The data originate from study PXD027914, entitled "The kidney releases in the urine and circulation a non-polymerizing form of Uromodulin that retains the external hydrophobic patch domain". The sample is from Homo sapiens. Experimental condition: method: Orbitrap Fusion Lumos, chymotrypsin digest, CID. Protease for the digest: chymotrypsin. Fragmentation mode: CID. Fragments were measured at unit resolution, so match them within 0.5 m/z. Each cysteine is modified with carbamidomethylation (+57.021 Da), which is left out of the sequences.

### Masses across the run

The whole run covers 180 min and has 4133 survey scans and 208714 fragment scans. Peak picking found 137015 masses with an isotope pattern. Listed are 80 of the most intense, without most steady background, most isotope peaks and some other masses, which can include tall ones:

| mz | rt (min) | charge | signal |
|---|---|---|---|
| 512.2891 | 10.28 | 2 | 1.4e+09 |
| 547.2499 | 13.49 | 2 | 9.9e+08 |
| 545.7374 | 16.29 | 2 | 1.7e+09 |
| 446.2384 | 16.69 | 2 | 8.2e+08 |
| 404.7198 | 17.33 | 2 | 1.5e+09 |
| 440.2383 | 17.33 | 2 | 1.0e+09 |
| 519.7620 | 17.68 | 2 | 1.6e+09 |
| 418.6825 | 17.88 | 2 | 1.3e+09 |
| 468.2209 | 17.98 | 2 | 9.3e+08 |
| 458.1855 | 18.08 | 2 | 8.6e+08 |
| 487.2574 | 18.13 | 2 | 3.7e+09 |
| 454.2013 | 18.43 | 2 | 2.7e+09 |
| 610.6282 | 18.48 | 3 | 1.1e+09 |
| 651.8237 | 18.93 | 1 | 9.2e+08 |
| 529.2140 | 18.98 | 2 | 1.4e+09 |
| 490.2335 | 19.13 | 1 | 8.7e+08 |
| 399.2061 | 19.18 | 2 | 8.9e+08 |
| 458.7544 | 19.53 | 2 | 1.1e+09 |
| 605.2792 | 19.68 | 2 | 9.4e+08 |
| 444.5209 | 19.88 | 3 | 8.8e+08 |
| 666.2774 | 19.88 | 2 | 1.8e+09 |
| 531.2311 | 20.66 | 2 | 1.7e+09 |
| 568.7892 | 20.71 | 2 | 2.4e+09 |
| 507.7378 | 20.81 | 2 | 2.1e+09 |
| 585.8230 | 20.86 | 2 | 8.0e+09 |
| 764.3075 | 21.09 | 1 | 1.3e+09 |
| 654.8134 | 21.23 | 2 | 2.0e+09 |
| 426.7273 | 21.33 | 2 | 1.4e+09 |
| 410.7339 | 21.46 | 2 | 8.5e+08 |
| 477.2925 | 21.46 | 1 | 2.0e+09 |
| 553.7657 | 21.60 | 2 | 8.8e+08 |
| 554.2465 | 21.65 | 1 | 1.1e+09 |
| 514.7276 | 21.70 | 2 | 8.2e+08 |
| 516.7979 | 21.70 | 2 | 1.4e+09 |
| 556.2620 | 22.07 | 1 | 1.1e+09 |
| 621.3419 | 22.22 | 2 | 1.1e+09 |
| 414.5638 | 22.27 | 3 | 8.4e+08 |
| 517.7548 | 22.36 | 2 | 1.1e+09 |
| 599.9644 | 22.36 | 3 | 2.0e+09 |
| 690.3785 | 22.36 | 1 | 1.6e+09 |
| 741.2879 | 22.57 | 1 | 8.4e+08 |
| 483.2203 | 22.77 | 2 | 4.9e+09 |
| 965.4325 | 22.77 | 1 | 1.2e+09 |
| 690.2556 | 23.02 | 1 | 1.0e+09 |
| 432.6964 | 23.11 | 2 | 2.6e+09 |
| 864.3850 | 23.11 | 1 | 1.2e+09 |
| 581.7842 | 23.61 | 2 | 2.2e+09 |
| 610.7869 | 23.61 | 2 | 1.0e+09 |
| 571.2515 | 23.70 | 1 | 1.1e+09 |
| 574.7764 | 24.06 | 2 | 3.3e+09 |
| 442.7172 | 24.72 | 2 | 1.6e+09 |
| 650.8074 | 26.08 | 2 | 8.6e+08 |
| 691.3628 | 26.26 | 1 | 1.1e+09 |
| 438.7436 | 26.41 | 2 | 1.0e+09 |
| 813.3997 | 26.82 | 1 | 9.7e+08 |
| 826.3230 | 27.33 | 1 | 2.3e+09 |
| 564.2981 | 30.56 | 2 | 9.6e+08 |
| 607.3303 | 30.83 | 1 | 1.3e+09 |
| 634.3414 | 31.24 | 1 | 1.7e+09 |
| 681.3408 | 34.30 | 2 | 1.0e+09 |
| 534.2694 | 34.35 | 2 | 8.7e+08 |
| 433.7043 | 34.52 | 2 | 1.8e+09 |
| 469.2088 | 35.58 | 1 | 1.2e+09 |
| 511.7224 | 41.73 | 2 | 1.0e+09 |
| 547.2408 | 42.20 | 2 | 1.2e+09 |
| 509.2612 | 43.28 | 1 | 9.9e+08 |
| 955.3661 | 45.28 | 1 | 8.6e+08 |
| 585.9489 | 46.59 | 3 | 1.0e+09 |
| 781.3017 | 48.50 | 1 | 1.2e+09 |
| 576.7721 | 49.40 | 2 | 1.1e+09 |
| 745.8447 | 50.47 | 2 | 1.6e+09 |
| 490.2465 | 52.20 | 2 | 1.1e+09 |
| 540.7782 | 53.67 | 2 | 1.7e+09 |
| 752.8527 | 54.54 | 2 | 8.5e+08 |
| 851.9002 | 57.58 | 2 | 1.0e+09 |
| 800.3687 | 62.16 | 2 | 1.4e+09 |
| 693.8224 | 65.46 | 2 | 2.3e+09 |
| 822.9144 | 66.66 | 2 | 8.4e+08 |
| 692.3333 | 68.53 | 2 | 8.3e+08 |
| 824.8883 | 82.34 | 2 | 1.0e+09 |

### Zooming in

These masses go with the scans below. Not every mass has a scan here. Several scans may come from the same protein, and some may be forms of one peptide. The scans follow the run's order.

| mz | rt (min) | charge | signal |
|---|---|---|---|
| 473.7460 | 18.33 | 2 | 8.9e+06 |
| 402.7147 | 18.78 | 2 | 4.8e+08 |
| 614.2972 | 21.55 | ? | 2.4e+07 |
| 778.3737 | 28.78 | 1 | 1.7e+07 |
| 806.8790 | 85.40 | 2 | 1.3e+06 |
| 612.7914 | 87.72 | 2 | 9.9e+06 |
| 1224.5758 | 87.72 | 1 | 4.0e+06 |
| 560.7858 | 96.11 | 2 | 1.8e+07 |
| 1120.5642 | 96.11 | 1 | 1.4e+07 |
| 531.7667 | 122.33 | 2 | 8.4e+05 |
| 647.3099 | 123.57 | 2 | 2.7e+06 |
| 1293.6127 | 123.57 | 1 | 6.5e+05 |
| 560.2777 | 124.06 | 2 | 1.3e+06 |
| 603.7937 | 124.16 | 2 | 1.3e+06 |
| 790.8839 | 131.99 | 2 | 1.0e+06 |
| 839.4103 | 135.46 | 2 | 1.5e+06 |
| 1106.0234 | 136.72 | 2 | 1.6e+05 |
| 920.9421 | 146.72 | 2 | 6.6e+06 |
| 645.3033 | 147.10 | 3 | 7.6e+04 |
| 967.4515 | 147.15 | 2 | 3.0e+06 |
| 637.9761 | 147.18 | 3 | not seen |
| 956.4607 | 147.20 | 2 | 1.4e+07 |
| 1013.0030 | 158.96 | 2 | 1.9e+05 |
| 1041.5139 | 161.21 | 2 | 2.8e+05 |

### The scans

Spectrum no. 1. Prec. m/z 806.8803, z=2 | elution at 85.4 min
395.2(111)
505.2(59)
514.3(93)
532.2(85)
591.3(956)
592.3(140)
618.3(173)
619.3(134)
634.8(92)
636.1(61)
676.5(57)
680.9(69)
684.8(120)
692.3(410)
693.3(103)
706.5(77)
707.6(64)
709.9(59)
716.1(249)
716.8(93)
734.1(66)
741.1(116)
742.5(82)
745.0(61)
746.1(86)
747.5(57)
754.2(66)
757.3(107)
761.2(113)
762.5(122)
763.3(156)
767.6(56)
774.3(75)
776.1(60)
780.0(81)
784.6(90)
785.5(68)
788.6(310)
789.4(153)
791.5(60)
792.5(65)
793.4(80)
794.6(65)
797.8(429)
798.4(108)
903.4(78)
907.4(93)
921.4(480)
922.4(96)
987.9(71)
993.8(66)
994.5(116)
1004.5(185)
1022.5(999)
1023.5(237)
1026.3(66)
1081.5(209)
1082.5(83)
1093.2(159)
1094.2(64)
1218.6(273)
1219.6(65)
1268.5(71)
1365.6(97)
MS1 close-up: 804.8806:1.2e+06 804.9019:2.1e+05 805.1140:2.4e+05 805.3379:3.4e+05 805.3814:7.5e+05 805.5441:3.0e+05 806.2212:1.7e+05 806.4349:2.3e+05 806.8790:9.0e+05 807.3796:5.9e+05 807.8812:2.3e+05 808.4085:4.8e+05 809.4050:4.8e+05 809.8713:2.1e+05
Peak labels:
m/z 1022.5: b11
m/z 591.3: y5
m/z 921.4: b10
m/z 797.8: precursor-H2O++
m/z 692.3: y6
m/z 1218.6: b13
m/z 1023.5: b11 M+1
m/z 1081.5: y11
m/z 1004.5: b11-H2O
m/z 763.3: y7
m/z 592.3: y5 M+1
m/z 619.3: b6
m/z 994.5: y10
m/z 395.2: y3
m/z 693.3: y6 M+1
m/z 1365.6: b14
m/z 922.4: b10 M+1
m/z 907.4: y9
m/z 514.3: b5-H2O
m/z 532.2: b5
m/z 1082.5: y11 M+1
m/z 793.4: b8
m/z 903.4: b10-H2O
m/z 706.5: b7
m/z 1219.6: b13 M+1
Peptide call: AYPSISSSGATPVFDN (near certain)
Source protein: Pepsin A-4 (PGA4, P0DJD7) (or a close relative)

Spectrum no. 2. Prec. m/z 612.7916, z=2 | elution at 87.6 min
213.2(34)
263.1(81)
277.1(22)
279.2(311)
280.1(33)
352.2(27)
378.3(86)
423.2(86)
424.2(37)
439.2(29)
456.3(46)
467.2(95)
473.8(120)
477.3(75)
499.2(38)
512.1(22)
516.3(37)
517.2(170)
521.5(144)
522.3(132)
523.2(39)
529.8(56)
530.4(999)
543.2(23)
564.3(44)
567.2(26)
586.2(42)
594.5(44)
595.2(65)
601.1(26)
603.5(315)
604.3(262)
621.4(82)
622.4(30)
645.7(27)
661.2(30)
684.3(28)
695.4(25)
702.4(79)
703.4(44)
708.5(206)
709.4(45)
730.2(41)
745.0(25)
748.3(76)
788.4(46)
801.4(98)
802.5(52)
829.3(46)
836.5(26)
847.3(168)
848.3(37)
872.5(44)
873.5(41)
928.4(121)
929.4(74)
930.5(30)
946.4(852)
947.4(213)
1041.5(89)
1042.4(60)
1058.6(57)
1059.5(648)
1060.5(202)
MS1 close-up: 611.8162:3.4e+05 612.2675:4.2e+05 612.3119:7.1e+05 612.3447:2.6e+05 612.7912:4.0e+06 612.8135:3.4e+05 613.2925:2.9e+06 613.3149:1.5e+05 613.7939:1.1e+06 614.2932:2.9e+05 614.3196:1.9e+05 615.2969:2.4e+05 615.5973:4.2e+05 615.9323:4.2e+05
Peak labels:
m/z 946.4: b10
m/z 1059.5: b11
m/z 603.5: precursor-H2O++
m/z 279.2: y2
m/z 947.4: b10 M+1
m/z 708.5: y7
m/z 1060.5: b11 M+1
m/z 517.2: b5
m/z 847.3: b9
m/z 928.4: b10-H2O
m/z 1041.5: b11-H2O
m/z 378.3: y3
m/z 621.4: y6
m/z 748.3: b8
m/z 477.3: y4
m/z 829.3: b9-H2O
m/z 709.4: y7 M+1
m/z 564.3: y5
m/z 586.2: b6-H2O
m/z 730.2: b8-H2O
m/z 499.2: b5-H2O
m/z 848.3: b9 M+1
m/z 622.4: y6 M+1
m/z 661.2: b7
m/z 836.5: y8
Peptide call: SADDQSGSVVIF (near certain)
Source protein: Pepsin A-4 (PGA4, P0DJD7) (or a close relative)

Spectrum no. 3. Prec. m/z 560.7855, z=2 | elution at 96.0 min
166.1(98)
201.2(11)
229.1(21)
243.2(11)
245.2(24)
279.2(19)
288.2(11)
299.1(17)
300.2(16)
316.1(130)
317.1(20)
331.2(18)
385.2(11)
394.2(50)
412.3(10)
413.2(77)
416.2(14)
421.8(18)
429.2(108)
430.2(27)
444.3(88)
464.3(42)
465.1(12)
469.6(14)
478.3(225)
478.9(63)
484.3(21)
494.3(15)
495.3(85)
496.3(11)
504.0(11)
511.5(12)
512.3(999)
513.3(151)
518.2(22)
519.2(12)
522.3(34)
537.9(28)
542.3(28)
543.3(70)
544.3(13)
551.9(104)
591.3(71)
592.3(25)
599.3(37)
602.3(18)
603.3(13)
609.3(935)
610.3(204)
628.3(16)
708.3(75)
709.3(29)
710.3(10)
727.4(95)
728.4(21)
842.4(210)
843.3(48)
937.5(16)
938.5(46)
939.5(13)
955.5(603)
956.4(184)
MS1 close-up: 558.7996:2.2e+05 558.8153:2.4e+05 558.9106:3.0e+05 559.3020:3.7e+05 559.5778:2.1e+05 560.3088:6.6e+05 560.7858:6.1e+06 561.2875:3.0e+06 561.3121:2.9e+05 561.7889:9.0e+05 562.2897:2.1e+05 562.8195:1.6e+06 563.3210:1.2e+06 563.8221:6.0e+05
Peak labels:
m/z 512.3: b5
m/z 609.3: y5
m/z 955.5: b9
m/z 842.4: b8
m/z 610.3: y5 M+1
m/z 956.4: b9 M+1
m/z 513.3: b5 M+1
m/z 551.9: precursor-H2O++
m/z 166.1: y1
m/z 727.4: b7
m/z 495.3: b5-NH3
m/z 413.2: b4
m/z 708.3: y6
m/z 591.3: y5-H2O
m/z 394.2: y3
m/z 843.3: b8 M+1
m/z 938.5: b9-NH3
m/z 599.3: b6
m/z 522.3: y4
m/z 728.4: b7 M+1
m/z 484.3: a5
m/z 939.5: b9-NH3 M+1
m/z 496.3: b5-NH3 M+1
Peptide call: NQGLVSQDLF (near certain)
Source protein: Pepsin A-4 (PGA4, P0DJD7) (or a close relative)

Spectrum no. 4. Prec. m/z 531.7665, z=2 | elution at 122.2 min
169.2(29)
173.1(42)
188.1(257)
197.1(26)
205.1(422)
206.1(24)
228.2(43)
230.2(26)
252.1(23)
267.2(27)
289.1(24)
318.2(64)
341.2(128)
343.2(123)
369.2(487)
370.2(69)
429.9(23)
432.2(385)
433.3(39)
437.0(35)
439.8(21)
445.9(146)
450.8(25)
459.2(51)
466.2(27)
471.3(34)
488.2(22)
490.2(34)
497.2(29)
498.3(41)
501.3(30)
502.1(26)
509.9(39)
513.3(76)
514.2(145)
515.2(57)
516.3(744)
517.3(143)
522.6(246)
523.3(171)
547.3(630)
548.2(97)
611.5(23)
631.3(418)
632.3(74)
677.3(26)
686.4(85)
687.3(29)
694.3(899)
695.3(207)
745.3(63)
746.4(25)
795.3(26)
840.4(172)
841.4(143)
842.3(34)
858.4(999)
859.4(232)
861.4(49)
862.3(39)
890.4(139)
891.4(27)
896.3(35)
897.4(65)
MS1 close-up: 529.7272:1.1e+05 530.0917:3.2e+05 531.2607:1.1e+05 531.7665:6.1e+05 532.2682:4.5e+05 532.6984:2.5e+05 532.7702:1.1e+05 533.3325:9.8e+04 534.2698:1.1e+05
Peak labels:
m/z 858.4: b8
m/z 694.3: y5
m/z 516.3: b5
m/z 547.3: y4
m/z 369.2: b4
m/z 205.1: y1
m/z 631.3: b6
m/z 432.2: y3
m/z 188.1: y1-NH3
m/z 522.6: precursor-H2O++
m/z 859.4: b8 M+1
m/z 695.3: y5 M+1
m/z 840.4: b8-H2O
m/z 517.3: b5 M+1
m/z 890.4: y7
m/z 341.2: a4
m/z 548.2: y4 M+1
m/z 632.3: b6 M+1
m/z 370.2: b4 M+1
m/z 318.2: y2
m/z 745.3: b7
m/z 173.1: b2
m/z 498.3: b5-H2O
m/z 433.3: y3 M+1
m/z 891.4: y7 M+1
m/z 677.3: y5-NH3
m/z 746.4: b7 M+1
m/z 252.1: b3-H2O
m/z 488.2: a5
Peptide call: ATPVFDNIW (toss-up); else ATPVFDNLW (toss-up)
These differ only by I and L, which have the same mass.
Source protein: Pepsin A-4 (PGA4, P0DJD7) (or a close relative)

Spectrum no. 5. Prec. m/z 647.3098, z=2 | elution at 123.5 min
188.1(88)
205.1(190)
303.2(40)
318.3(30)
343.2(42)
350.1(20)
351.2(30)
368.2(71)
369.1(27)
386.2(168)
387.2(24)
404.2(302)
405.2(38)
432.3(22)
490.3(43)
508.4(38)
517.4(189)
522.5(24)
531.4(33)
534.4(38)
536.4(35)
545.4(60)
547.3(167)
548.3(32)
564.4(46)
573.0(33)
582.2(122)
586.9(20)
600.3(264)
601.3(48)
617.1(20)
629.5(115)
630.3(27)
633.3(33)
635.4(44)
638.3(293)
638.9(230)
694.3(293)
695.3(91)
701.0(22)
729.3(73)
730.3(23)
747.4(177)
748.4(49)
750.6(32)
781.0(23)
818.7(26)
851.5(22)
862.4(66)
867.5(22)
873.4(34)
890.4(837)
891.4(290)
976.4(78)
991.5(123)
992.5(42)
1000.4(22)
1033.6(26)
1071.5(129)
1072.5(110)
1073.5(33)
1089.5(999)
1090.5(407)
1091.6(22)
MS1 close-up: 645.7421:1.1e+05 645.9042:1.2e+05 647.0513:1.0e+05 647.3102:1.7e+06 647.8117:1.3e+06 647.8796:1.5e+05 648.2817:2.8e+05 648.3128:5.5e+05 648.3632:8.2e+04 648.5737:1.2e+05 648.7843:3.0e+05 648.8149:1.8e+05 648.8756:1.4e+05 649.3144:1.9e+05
Peak labels:
m/z 1089.5: b11
m/z 890.4: y7
m/z 1090.5: b11 M+1
m/z 404.2: b5
m/z 694.3: y5
m/z 638.3: precursor-H2O++
m/z 891.4: y7 M+1
m/z 600.3: b7
m/z 205.1: y1
m/z 747.4: b8
m/z 386.2: b5-H2O
m/z 547.3: y4
m/z 1071.5: b11-H2O
m/z 991.5: y8
m/z 695.3: y5 M+1
m/z 188.1: y1-NH3
m/z 976.4: b10
m/z 729.3: b8-H2O
m/z 862.4: b9
m/z 748.4: b8 M+1
m/z 601.3: b7 M+1
m/z 992.5: y8 M+1
m/z 303.2: b4
m/z 405.2: b5 M+1
m/z 873.4: y7-NH3
m/z 548.3: y4 M+1
m/z 318.3: y2
m/z 730.3: b8-H2O M+1
m/z 432.3: y3
Peptide call: SSGATPVFDNIW (near certain)
Source protein: Pepsin A-4 (PGA4, P0DJD7) (or a close relative)

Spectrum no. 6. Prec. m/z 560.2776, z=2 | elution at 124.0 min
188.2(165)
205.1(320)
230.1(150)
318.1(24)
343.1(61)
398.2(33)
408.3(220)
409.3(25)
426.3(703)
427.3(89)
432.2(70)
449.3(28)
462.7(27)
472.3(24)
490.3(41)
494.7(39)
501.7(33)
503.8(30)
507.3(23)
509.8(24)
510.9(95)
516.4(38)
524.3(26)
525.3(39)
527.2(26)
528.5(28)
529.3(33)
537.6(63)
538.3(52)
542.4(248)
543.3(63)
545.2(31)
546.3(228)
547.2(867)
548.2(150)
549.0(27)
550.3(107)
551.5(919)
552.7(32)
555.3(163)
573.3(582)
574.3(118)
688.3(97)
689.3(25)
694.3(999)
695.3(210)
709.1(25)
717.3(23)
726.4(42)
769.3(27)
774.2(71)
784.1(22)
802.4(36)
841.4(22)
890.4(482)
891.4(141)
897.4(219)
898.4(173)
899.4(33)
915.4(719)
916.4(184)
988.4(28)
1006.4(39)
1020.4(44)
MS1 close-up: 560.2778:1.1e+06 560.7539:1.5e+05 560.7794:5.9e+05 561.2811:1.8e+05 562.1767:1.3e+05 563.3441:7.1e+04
Peak labels:
m/z 694.3: y5
m/z 551.5: precursor-H2O++
m/z 547.2: y4
m/z 915.4: b9
m/z 426.3: b5
m/z 573.3: b6
m/z 890.4: y7
m/z 205.1: y1
m/z 408.3: b5-H2O
m/z 897.4: b9-H2O
m/z 695.3: y5 M+1
m/z 916.4: b9 M+1
m/z 555.3: b6-H2O
m/z 230.1: b3
m/z 548.2: y4 M+1
m/z 891.4: y7 M+1
m/z 574.3: b6 M+1
m/z 688.3: b7
m/z 427.3: b5 M+1
m/z 432.2: y3
m/z 802.4: b8
m/z 529.3: y4-H2O
m/z 398.2: a5
m/z 409.3: b5-H2O M+1
m/z 689.3: b7 M+1
m/z 318.1: y2
Peptide call: GATPVFDNIW (toss-up); else GATPVFDNLW (toss-up)
These differ only by I and L, which have the same mass.
Source protein: Pepsin A-4 (PGA4, P0DJD7) (or a close relative)

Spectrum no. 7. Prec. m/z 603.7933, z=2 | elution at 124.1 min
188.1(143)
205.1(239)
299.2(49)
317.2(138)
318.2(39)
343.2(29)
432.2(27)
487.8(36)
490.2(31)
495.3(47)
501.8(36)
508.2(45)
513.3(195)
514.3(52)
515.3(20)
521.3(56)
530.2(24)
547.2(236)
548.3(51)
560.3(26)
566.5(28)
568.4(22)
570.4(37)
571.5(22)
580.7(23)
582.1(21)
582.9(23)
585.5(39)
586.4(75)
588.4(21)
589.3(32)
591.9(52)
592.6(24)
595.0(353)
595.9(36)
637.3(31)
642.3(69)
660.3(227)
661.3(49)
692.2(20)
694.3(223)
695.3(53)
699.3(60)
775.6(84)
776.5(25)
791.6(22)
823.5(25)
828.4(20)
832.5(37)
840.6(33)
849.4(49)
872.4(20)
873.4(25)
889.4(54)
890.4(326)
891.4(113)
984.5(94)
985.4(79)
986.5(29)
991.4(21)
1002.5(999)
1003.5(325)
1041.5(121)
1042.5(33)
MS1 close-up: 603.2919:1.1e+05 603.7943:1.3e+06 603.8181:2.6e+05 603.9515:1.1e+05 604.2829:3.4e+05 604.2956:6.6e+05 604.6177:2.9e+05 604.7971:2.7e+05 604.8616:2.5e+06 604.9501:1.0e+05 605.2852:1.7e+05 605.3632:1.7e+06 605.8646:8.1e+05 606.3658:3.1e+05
Peak labels:
m/z 1002.5: b10
m/z 595.0: precursor-H2O++
m/z 890.4: y7
m/z 1003.5: b10 M+1
m/z 205.1: y1
m/z 547.2: y4
m/z 660.3: b7
m/z 694.3: y5
m/z 513.3: b6
m/z 188.1: a3
m/z 317.2: b4
m/z 891.4: y7 M+1
m/z 984.5: b10-H2O
m/z 642.3: b7-H2O
m/z 889.4: b9
m/z 695.3: y5 M+1
m/z 514.3: b6 M+1
m/z 548.3: y4 M+1
m/z 299.2: b4-H2O
m/z 661.3: b7 M+1
m/z 495.3: b6-H2O
m/z 318.2: y2
m/z 432.2: y3
m/z 873.4: y7-NH3
m/z 530.2: y4-NH3
m/z 991.4: y8
Peptide call: SGATPVFDNIW (toss-up); else SGATPVFDNLW (toss-up)
These differ only by I and L, which have the same mass.
Source protein: Pepsin A-4 (PGA4, P0DJD7) (or a close relative)

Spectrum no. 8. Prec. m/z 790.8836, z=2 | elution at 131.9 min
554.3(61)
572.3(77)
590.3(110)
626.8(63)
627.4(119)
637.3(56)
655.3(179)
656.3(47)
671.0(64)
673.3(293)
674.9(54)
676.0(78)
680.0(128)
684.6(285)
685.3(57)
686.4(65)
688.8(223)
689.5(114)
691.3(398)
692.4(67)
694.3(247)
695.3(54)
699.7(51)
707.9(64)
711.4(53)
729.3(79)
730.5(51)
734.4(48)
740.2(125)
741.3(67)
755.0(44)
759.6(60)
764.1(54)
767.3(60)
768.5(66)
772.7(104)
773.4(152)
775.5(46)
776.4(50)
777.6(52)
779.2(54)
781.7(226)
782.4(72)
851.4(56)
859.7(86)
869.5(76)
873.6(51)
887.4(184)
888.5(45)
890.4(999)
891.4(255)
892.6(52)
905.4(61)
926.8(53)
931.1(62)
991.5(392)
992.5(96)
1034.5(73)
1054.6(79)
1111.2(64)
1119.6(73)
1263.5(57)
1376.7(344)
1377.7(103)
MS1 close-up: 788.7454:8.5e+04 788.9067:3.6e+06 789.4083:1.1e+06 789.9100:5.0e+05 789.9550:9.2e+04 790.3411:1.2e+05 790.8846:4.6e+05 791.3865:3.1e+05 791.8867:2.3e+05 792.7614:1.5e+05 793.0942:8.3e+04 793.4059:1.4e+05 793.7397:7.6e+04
Relative to scan 5, the neutral mass is about 287.15 Da heavier. Recurring here: scan 5's y5, y7 and y8. Shifted by that mass: scan 5's b4 to 590.3 (b7 here), b5 to 691.3 (b8 here), b7 to 887.4 (b10 here), b8 to 1034.5 (b11 here), b10 to 1263.5 (b13 here).
Peak labels:
m/z 890.4: y7
m/z 691.3: b8
m/z 991.5: y8
m/z 1376.7: b14
m/z 673.3: b8-H2O
m/z 891.4: y7 M+1
m/z 694.3: y5
m/z 781.7: precursor-H2O++
m/z 887.4: b10
m/z 590.3: b7
m/z 1377.7: b14 M+1
m/z 992.5: y8 M+1
m/z 572.3: b7-H2O
m/z 869.5: b10-H2O
m/z 1119.6: y10
m/z 1034.5: b11
m/z 692.4: b8 M+1
m/z 1263.5: b13
m/z 695.3: y5 M+1
m/z 776.4: y6-NH3
m/z 888.5: b10 M+1
Peptide call: SISSSGATPVFDNIW (near certain)
Source protein: Pepsin A-4 (PGA4, P0DJD7) (or a close relative)

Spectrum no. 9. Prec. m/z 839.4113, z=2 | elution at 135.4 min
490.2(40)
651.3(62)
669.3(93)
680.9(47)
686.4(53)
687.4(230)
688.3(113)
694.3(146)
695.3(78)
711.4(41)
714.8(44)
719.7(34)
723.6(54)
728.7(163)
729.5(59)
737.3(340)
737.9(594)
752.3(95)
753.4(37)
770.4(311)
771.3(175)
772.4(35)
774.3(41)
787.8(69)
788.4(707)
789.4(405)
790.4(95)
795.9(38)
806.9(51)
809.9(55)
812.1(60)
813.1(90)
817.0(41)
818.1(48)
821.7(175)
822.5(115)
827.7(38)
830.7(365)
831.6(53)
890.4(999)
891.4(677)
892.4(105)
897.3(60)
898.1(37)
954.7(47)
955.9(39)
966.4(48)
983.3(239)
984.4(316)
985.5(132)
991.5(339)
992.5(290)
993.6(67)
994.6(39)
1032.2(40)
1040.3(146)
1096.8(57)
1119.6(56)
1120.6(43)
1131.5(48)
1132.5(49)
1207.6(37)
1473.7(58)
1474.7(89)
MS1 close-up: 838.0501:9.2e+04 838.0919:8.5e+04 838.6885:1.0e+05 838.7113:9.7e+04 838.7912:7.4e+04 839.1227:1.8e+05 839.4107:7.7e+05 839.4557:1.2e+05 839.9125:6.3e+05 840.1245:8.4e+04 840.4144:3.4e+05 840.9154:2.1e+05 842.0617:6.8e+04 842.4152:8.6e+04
Compared with scan 8, the neutral mass is about 97.06 Da heavier. The peaks in common include scan 8's y5, y7, y8 and y10. Moved by the same mass: that scan's b7 to 687.4 (b8 here), b8 to 788.4 (b9 here), b10 to 984.4 (b11 here), b11 to 1131.5 (b12 here), b14 to 1473.7 (b15 here).
Peak labels:
m/z 890.4: y7
m/z 788.4: b9
m/z 891.4: y7 M+1
m/z 789.4: b9 M+1
m/z 830.7: precursor-H2O++
m/z 991.5: y8
m/z 984.4: b11
m/z 770.4: b9-H2O
m/z 687.4: b8
m/z 771.3: b9-H2O M+1
m/z 694.3: y5
m/z 985.5: b11 M+1
m/z 688.3: b8 M+1
m/z 669.3: b8-H2O
m/z 695.3: y5 M+1
m/z 1473.7: b15
m/z 1119.6: y10
m/z 1131.5: b12
m/z 966.4: b11-H2O
m/z 1120.6: y10 M+1
Peptide call: PSISSSGATPVFDNIW (very likely)
Source protein: Pepsin A-4 (PGA4, P0DJD7) (or a close relative)

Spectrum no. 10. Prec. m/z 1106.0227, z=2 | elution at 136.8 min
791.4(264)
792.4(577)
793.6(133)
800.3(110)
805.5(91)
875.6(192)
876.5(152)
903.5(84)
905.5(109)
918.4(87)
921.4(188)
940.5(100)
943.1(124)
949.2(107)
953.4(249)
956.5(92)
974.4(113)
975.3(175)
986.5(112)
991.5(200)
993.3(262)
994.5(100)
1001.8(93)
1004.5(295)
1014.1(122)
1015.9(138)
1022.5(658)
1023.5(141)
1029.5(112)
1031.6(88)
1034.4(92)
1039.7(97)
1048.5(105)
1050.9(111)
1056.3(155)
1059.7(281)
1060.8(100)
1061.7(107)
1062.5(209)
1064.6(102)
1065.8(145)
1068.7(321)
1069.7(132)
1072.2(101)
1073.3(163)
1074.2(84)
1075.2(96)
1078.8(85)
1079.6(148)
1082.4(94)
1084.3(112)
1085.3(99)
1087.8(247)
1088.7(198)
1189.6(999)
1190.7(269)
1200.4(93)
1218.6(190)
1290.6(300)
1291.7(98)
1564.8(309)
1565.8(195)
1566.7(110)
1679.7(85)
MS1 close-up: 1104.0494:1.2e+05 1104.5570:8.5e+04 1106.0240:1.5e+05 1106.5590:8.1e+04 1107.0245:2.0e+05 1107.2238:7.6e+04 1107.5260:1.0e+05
Relative to scan 1, the neutral mass is about 598.28 Da heavier. Shared peaks include scan 1's b10, b11 and b13. Shifted by that mass: that scan's y3 to 993.3 (y8 here), y5 to 1189.6 (y10 here), y6 to 1290.6 (y11 here), y11 to 1679.7 (y16 here).
Peak labels:
m/z 1189.6: y10
m/z 1022.5: b11
m/z 1290.6: y11
m/z 1004.5: b11-H2O
m/z 1190.7: y10 M+1
m/z 993.3: y8
m/z 1218.6: b13
m/z 921.4: b10
m/z 1023.5: b11 M+1
m/z 994.5: y8 M+1
m/z 1291.7: y11 M+1
m/z 1679.7: y16
m/z 903.5: b10-H2O
Peptide call: AYPSISSSGATPVFDNIWNQG (very likely)
Source protein: Pepsin A-4 (PGA4, P0DJD7) (or a close relative)

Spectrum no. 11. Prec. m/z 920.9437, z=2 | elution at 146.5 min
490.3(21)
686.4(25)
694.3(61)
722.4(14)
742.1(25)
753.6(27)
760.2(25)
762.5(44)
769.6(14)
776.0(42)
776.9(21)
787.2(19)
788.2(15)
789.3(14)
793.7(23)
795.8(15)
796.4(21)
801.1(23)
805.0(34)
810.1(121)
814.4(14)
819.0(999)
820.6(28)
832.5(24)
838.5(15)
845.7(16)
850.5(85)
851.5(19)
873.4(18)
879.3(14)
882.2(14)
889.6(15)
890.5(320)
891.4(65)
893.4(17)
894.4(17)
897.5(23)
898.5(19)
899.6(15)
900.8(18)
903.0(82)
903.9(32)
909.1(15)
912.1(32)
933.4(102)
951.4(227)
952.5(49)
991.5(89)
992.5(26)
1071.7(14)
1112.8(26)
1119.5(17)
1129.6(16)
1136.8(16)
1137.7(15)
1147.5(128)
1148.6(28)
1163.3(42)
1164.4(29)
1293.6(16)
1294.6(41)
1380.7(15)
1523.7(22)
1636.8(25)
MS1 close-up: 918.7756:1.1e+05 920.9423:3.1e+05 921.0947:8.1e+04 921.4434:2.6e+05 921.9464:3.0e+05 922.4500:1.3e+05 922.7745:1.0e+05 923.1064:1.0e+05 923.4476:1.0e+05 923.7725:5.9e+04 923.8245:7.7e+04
Compared with scan 9, the neutral mass is about 163.06 Da heavier. The peaks in common include that scan's y7 and y8. Moved by the same mass: that scan's b8 to 850.5 (b9 here), b9 to 951.4 (b10 here), b11 to 1147.5 (b12 here), b12 to 1294.6 (b13 here), b15 to 1636.8 (b16 here).
Peak labels:
m/z 890.5: y7
m/z 951.4: b10
m/z 1147.5: b12
m/z 933.4: b10-H2O
m/z 991.5: y8
m/z 850.5: b9
m/z 891.4: y7 M+1
m/z 952.5: b10 M+1
m/z 1294.6: b13
m/z 912.1: precursor-H2O++
m/z 1148.6: b12 M+1
m/z 992.5: y8 M+1
m/z 1636.8: b16
m/z 832.5: b9-H2O
m/z 1523.7: b15
m/z 851.5: b9 M+1
m/z 1129.6: b12-H2O
Peptide call: YPSISSSGATPVFDNIW (near certain)
Source protein: Pepsin A-4 (PGA4, P0DJD7) (or a close relative)

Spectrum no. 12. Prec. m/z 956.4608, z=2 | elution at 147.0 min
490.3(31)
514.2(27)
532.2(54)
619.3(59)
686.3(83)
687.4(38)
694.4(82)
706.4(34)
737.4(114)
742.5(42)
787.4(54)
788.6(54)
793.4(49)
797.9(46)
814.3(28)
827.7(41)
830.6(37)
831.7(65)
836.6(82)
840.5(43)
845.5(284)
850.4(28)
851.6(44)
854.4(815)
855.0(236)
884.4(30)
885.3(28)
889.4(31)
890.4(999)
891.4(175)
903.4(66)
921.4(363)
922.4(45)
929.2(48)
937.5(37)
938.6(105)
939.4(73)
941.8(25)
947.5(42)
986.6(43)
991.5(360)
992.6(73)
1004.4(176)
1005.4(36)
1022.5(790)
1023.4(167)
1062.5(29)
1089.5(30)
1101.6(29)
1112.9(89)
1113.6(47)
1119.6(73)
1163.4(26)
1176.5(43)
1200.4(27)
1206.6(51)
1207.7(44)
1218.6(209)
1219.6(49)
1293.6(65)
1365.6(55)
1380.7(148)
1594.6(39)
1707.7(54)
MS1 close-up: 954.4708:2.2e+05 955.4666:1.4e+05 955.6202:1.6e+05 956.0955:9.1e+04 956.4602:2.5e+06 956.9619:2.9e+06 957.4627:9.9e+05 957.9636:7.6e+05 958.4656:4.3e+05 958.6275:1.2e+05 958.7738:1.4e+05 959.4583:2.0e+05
Against scan 11, this peptide measures about 71.03 Da heavier. Shared peaks include that scan's y7 and y8. Shifted by that mass: that scan's b9 to 921.4 (b10 here), b10 to 1022.5 (b11 here), b12 to 1218.6 (b13 here), b13 to 1365.6 (b14 here), b15 to 1594.6 (b16 here).
Peak labels:
m/z 890.4: y7
m/z 1022.5: b11
m/z 921.4: b10
m/z 991.5: y8
m/z 1218.6: b13
m/z 1004.4: b11-H2O
m/z 891.4: y7 M+1
m/z 1023.4: b11 M+1
m/z 1380.7: y13
m/z 694.4: y5
m/z 992.6: y8 M+1
m/z 903.4: b10-H2O
m/z 1293.6: y12
m/z 619.3: b6
m/z 1365.6: b14
m/z 532.2: b5
m/z 1707.7: b17
m/z 1206.6: y11
m/z 1219.6: b13 M+1
m/z 922.4: b10 M+1
m/z 1207.7: y11 M+1
m/z 947.5: precursor-H2O++
m/z 1594.6: b16
m/z 1005.4: b11-H2O M+1
m/z 706.4: b7
m/z 1062.5: y9
m/z 850.4: b9
m/z 514.2: b5-H2O
Peptide call: AYPSISSSGATPVFDNIW (near certain)
Source protein: Pepsin A-4 (PGA4, P0DJD7) (or a close relative)

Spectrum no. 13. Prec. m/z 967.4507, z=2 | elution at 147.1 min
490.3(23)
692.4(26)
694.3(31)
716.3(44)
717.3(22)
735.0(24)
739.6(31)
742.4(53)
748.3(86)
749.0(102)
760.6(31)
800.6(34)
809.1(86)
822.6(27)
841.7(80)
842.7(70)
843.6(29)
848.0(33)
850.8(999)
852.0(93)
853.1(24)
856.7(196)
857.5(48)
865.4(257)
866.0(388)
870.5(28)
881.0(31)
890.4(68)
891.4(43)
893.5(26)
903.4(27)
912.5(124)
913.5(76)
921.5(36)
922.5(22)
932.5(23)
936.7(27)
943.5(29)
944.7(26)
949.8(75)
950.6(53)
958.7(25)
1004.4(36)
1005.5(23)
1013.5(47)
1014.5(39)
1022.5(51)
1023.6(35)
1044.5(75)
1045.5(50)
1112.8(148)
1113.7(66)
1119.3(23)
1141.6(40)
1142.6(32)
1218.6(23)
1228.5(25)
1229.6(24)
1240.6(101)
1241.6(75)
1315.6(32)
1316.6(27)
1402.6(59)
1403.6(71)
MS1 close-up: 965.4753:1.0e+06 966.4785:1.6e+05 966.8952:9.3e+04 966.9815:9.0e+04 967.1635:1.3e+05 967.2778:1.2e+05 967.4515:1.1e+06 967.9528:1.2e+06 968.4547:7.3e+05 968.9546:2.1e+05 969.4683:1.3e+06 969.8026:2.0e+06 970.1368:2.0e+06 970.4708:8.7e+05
Compared with scan 12, the neutral mass is about 21.98 Da heavier. Shared peaks include scan 12's b10, b11 and b13. Shifted by that mass: scan 12's y5 to 716.3, y7 to 912.5, y8 to 1013.5, y11 to 1228.5, y12 to 1315.6.
Peak labels:
m/z 912.5: y7
m/z 913.5: y7 M+1
m/z 1402.6: y13
m/z 1022.5: b11
m/z 1013.5: y8
m/z 716.3: y5
m/z 1141.6: y10
m/z 921.5: b10
m/z 1004.4: b11-H2O
m/z 1023.6: b11 M+1
m/z 1142.6: y10 M+1
m/z 1315.6: y12
m/z 1316.6: y12 M+1
m/z 903.4: b10-H2O
m/z 1228.5: y11
m/z 1229.6: y11 M+1
m/z 1218.6: b13
m/z 1005.5: b11-H2O M+1
m/z 922.5: b10 M+1
m/z 717.3: y5 M+1
Peptide call: AYPSISSSGATPVFDNIW and a sodium ion in place of a proton (+21.982 Da), position not fixed by the fragments (very likely)
Source protein: Pepsin A-4 (PGA4, P0DJD7) (or a close relative)

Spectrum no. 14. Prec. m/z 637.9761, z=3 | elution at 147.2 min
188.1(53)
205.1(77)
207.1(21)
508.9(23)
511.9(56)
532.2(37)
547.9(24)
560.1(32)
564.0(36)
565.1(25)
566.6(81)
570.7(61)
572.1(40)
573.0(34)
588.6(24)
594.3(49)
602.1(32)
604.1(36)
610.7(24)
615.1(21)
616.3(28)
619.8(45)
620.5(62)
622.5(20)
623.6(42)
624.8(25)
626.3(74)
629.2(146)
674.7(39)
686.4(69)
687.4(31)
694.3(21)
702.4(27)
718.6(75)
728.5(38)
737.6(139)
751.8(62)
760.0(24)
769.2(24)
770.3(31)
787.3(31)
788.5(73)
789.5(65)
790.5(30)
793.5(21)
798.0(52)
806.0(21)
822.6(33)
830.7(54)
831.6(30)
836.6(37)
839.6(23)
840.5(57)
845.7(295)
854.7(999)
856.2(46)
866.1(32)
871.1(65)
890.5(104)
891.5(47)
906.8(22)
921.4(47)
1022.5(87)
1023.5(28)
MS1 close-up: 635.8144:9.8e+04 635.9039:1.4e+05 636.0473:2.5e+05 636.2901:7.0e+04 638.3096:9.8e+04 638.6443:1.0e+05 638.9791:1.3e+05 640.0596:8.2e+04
The same neutral mass as scan 12, in a different charge state and at about the same time. The peaks in common include scan 12's b5, b10, b11, y5 and y7.
Peak labels:
m/z 854.7: b17++
m/z 845.7: b17-H2O++
m/z 890.5: y7
m/z 1022.5: b11
m/z 205.1: y1
m/z 891.5: y7 M+1
m/z 921.4: b10
m/z 532.2: b5
m/z 1023.5: b11 M+1
m/z 694.3: y5
m/z 207.1: a2
Peptide call: AYPSISSSGATPVFDNIW (very likely)
Source protein: Pepsin A-4 (PGA4, P0DJD7) (or a close relative)

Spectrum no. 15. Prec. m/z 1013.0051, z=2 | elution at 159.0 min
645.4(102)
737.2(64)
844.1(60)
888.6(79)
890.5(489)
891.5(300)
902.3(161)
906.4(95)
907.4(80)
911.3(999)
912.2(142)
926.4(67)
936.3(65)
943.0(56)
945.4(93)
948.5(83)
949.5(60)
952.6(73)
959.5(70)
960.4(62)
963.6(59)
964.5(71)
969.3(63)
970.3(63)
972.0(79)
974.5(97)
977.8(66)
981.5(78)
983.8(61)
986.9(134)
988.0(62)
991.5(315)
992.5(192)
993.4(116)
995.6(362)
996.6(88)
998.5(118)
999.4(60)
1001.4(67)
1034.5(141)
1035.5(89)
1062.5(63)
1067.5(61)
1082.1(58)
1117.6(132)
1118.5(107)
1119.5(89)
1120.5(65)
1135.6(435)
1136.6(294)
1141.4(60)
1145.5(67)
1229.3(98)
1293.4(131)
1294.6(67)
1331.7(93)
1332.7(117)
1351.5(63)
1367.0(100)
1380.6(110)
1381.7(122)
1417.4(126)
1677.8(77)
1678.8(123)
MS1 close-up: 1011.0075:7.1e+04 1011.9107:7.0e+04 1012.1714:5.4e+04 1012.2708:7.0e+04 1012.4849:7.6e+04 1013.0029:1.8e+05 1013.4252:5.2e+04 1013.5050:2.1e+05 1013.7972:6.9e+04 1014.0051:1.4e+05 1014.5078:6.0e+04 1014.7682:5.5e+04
Relative to scan 12, this peptide measures about 113.09 Da heavier. The peaks in common include scan 12's y7, y8, y9 and y13. Moved by the same mass: that scan's b5 to 645.4 (b6 here), b9 to 963.6 (b10 here), b10 to 1034.5 (b11 here), b11 to 1135.6 (b12 here), b13 to 1331.7 (b14 here).
Peak labels:
m/z 890.5: y7
m/z 1135.6: b12
m/z 991.5: y8
m/z 891.5: y7 M+1
m/z 1136.6: b12 M+1
m/z 992.5: y8 M+1
m/z 1034.5: b11
m/z 1117.6: b12-H2O
m/z 1380.6: y13
m/z 1118.5: b12-H2O M+1
m/z 645.4: b6
m/z 974.5: y8-NH3
m/z 906.4: b9
m/z 945.4: b10-H2O
m/z 1331.7: b14
m/z 1035.5: b11 M+1
m/z 888.6: b9-H2O
m/z 1677.8: y16
m/z 1062.5: y9
m/z 963.6: b10
Peptide call: LAYPSISSSGATPVFDNIW (very likely)
Source protein: Pepsin A-4 (PGA4, P0DJD7) (or a close relative)

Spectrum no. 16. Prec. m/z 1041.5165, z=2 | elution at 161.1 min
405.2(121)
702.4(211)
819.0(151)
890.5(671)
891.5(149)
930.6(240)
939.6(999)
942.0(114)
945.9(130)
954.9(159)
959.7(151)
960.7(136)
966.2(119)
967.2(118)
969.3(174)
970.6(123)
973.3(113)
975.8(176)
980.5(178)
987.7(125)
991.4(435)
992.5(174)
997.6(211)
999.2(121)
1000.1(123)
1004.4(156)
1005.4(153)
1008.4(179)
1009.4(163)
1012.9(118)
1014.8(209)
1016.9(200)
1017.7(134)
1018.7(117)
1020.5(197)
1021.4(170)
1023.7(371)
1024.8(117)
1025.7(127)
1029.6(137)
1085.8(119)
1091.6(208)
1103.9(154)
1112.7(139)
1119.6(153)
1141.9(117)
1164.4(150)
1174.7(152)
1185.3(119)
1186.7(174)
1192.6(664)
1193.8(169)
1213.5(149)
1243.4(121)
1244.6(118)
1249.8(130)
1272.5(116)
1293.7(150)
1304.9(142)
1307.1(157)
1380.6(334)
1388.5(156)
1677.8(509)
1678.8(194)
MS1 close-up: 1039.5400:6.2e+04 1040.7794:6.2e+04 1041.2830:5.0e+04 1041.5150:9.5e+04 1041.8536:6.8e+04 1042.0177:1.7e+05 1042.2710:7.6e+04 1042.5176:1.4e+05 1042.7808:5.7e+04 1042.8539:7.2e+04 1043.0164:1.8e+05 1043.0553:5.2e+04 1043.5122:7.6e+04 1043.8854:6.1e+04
Compared with scan 15, the neutral mass is about 57.02 Da heavier. Recurring here: scan 15's y7, y8, y13 and y16. Moved by the same mass: scan 15's b6 to 702.4 (b7 here), b10 to 1020.5 (b11 here), b11 to 1091.6 (b12 here), b12 to 1192.6 (b13 here), y9 to 1119.6 (y10 here).
Peak labels:
m/z 890.5: y7
m/z 1192.6: b13
m/z 1677.8: y16
m/z 991.4: y8
m/z 1380.6: y13
m/z 702.4: b7
m/z 1091.6: b12
m/z 1020.5: b11
m/z 1678.8: y16 M+1
m/z 992.5: y8 M+1
m/z 1193.8: b13 M+1
m/z 1119.6: y10
m/z 1293.7: y12
m/z 891.5: y7 M+1
m/z 405.2: b4
Peptide call: GLAYPSISSSGATPVFDNIW (very likely)
Source protein: Pepsin A-4 (PGA4, P0DJD7) (or a close relative)

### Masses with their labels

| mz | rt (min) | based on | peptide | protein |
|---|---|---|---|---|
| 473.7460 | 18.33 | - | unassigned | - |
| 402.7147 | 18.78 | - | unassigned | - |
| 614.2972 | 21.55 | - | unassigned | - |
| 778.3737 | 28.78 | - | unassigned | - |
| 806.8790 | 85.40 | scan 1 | AYPSISSSGATPVFDN | PGA4 (or a close relative) |
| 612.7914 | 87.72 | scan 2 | SADDQSGSVVIF | PGA4 (or a close relative) |
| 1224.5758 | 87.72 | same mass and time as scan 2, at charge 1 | SADDQSGSVVIF | PGA4 (or a close relative) |
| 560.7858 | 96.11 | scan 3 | NQGLVSQDLF | PGA4 (or a close relative) |
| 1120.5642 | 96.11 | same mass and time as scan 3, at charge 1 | NQGLVSQDLF | PGA4 (or a close relative) |
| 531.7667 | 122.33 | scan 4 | ATPVFDNIW (I or L uncertain) | PGA4 (or a close relative) |
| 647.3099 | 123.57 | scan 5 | SSGATPVFDNIW | PGA4 (or a close relative) |
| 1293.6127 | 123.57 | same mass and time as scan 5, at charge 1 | SSGATPVFDNIW | PGA4 (or a close relative) |
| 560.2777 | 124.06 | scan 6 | GATPVFDNIW (I or L uncertain) | PGA4 (or a close relative) |
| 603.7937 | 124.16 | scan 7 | SGATPVFDNIW (I or L uncertain) | PGA4 (or a close relative) |
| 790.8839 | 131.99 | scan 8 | SISSSGATPVFDNIW | PGA4 (or a close relative) |
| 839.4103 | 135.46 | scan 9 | PSISSSGATPVFDNIW | PGA4 (or a close relative) |
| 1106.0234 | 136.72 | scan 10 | AYPSISSSGATPVFDNIWNQG | PGA4 (or a close relative) |
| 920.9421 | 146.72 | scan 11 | YPSISSSGATPVFDNIW | PGA4 (or a close relative) |
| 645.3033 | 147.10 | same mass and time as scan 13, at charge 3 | AYPSISSSGATPVFDNIW and a sodium ion in place of a proton (+21.982 Da), position not fixed by the fragments | PGA4 (or a close relative) |
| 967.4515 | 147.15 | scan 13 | AYPSISSSGATPVFDNIW and a sodium ion in place of a proton (+21.982 Da), position not fixed by the fragments | PGA4 (or a close relative) |
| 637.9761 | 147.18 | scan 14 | AYPSISSSGATPVFDNIW | PGA4 (or a close relative) |
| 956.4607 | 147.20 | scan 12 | AYPSISSSGATPVFDNIW | PGA4 (or a close relative) |
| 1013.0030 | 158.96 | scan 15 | LAYPSISSSGATPVFDNIW | PGA4 (or a close relative) |
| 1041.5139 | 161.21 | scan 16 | GLAYPSISSSGATPVFDNIW | PGA4 (or a close relative) |

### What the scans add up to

- Scans 1, 2, 3, 4, 5, 6, 7, 8, 9, 10, 11, 12, 13, 14, 15 and 16: 14 peptides of Pepsin A-4 (PGA4, P0DJD7). These scans cover residues 184-213 and 218-229 of its 388 residues. Each could also come from a close relative.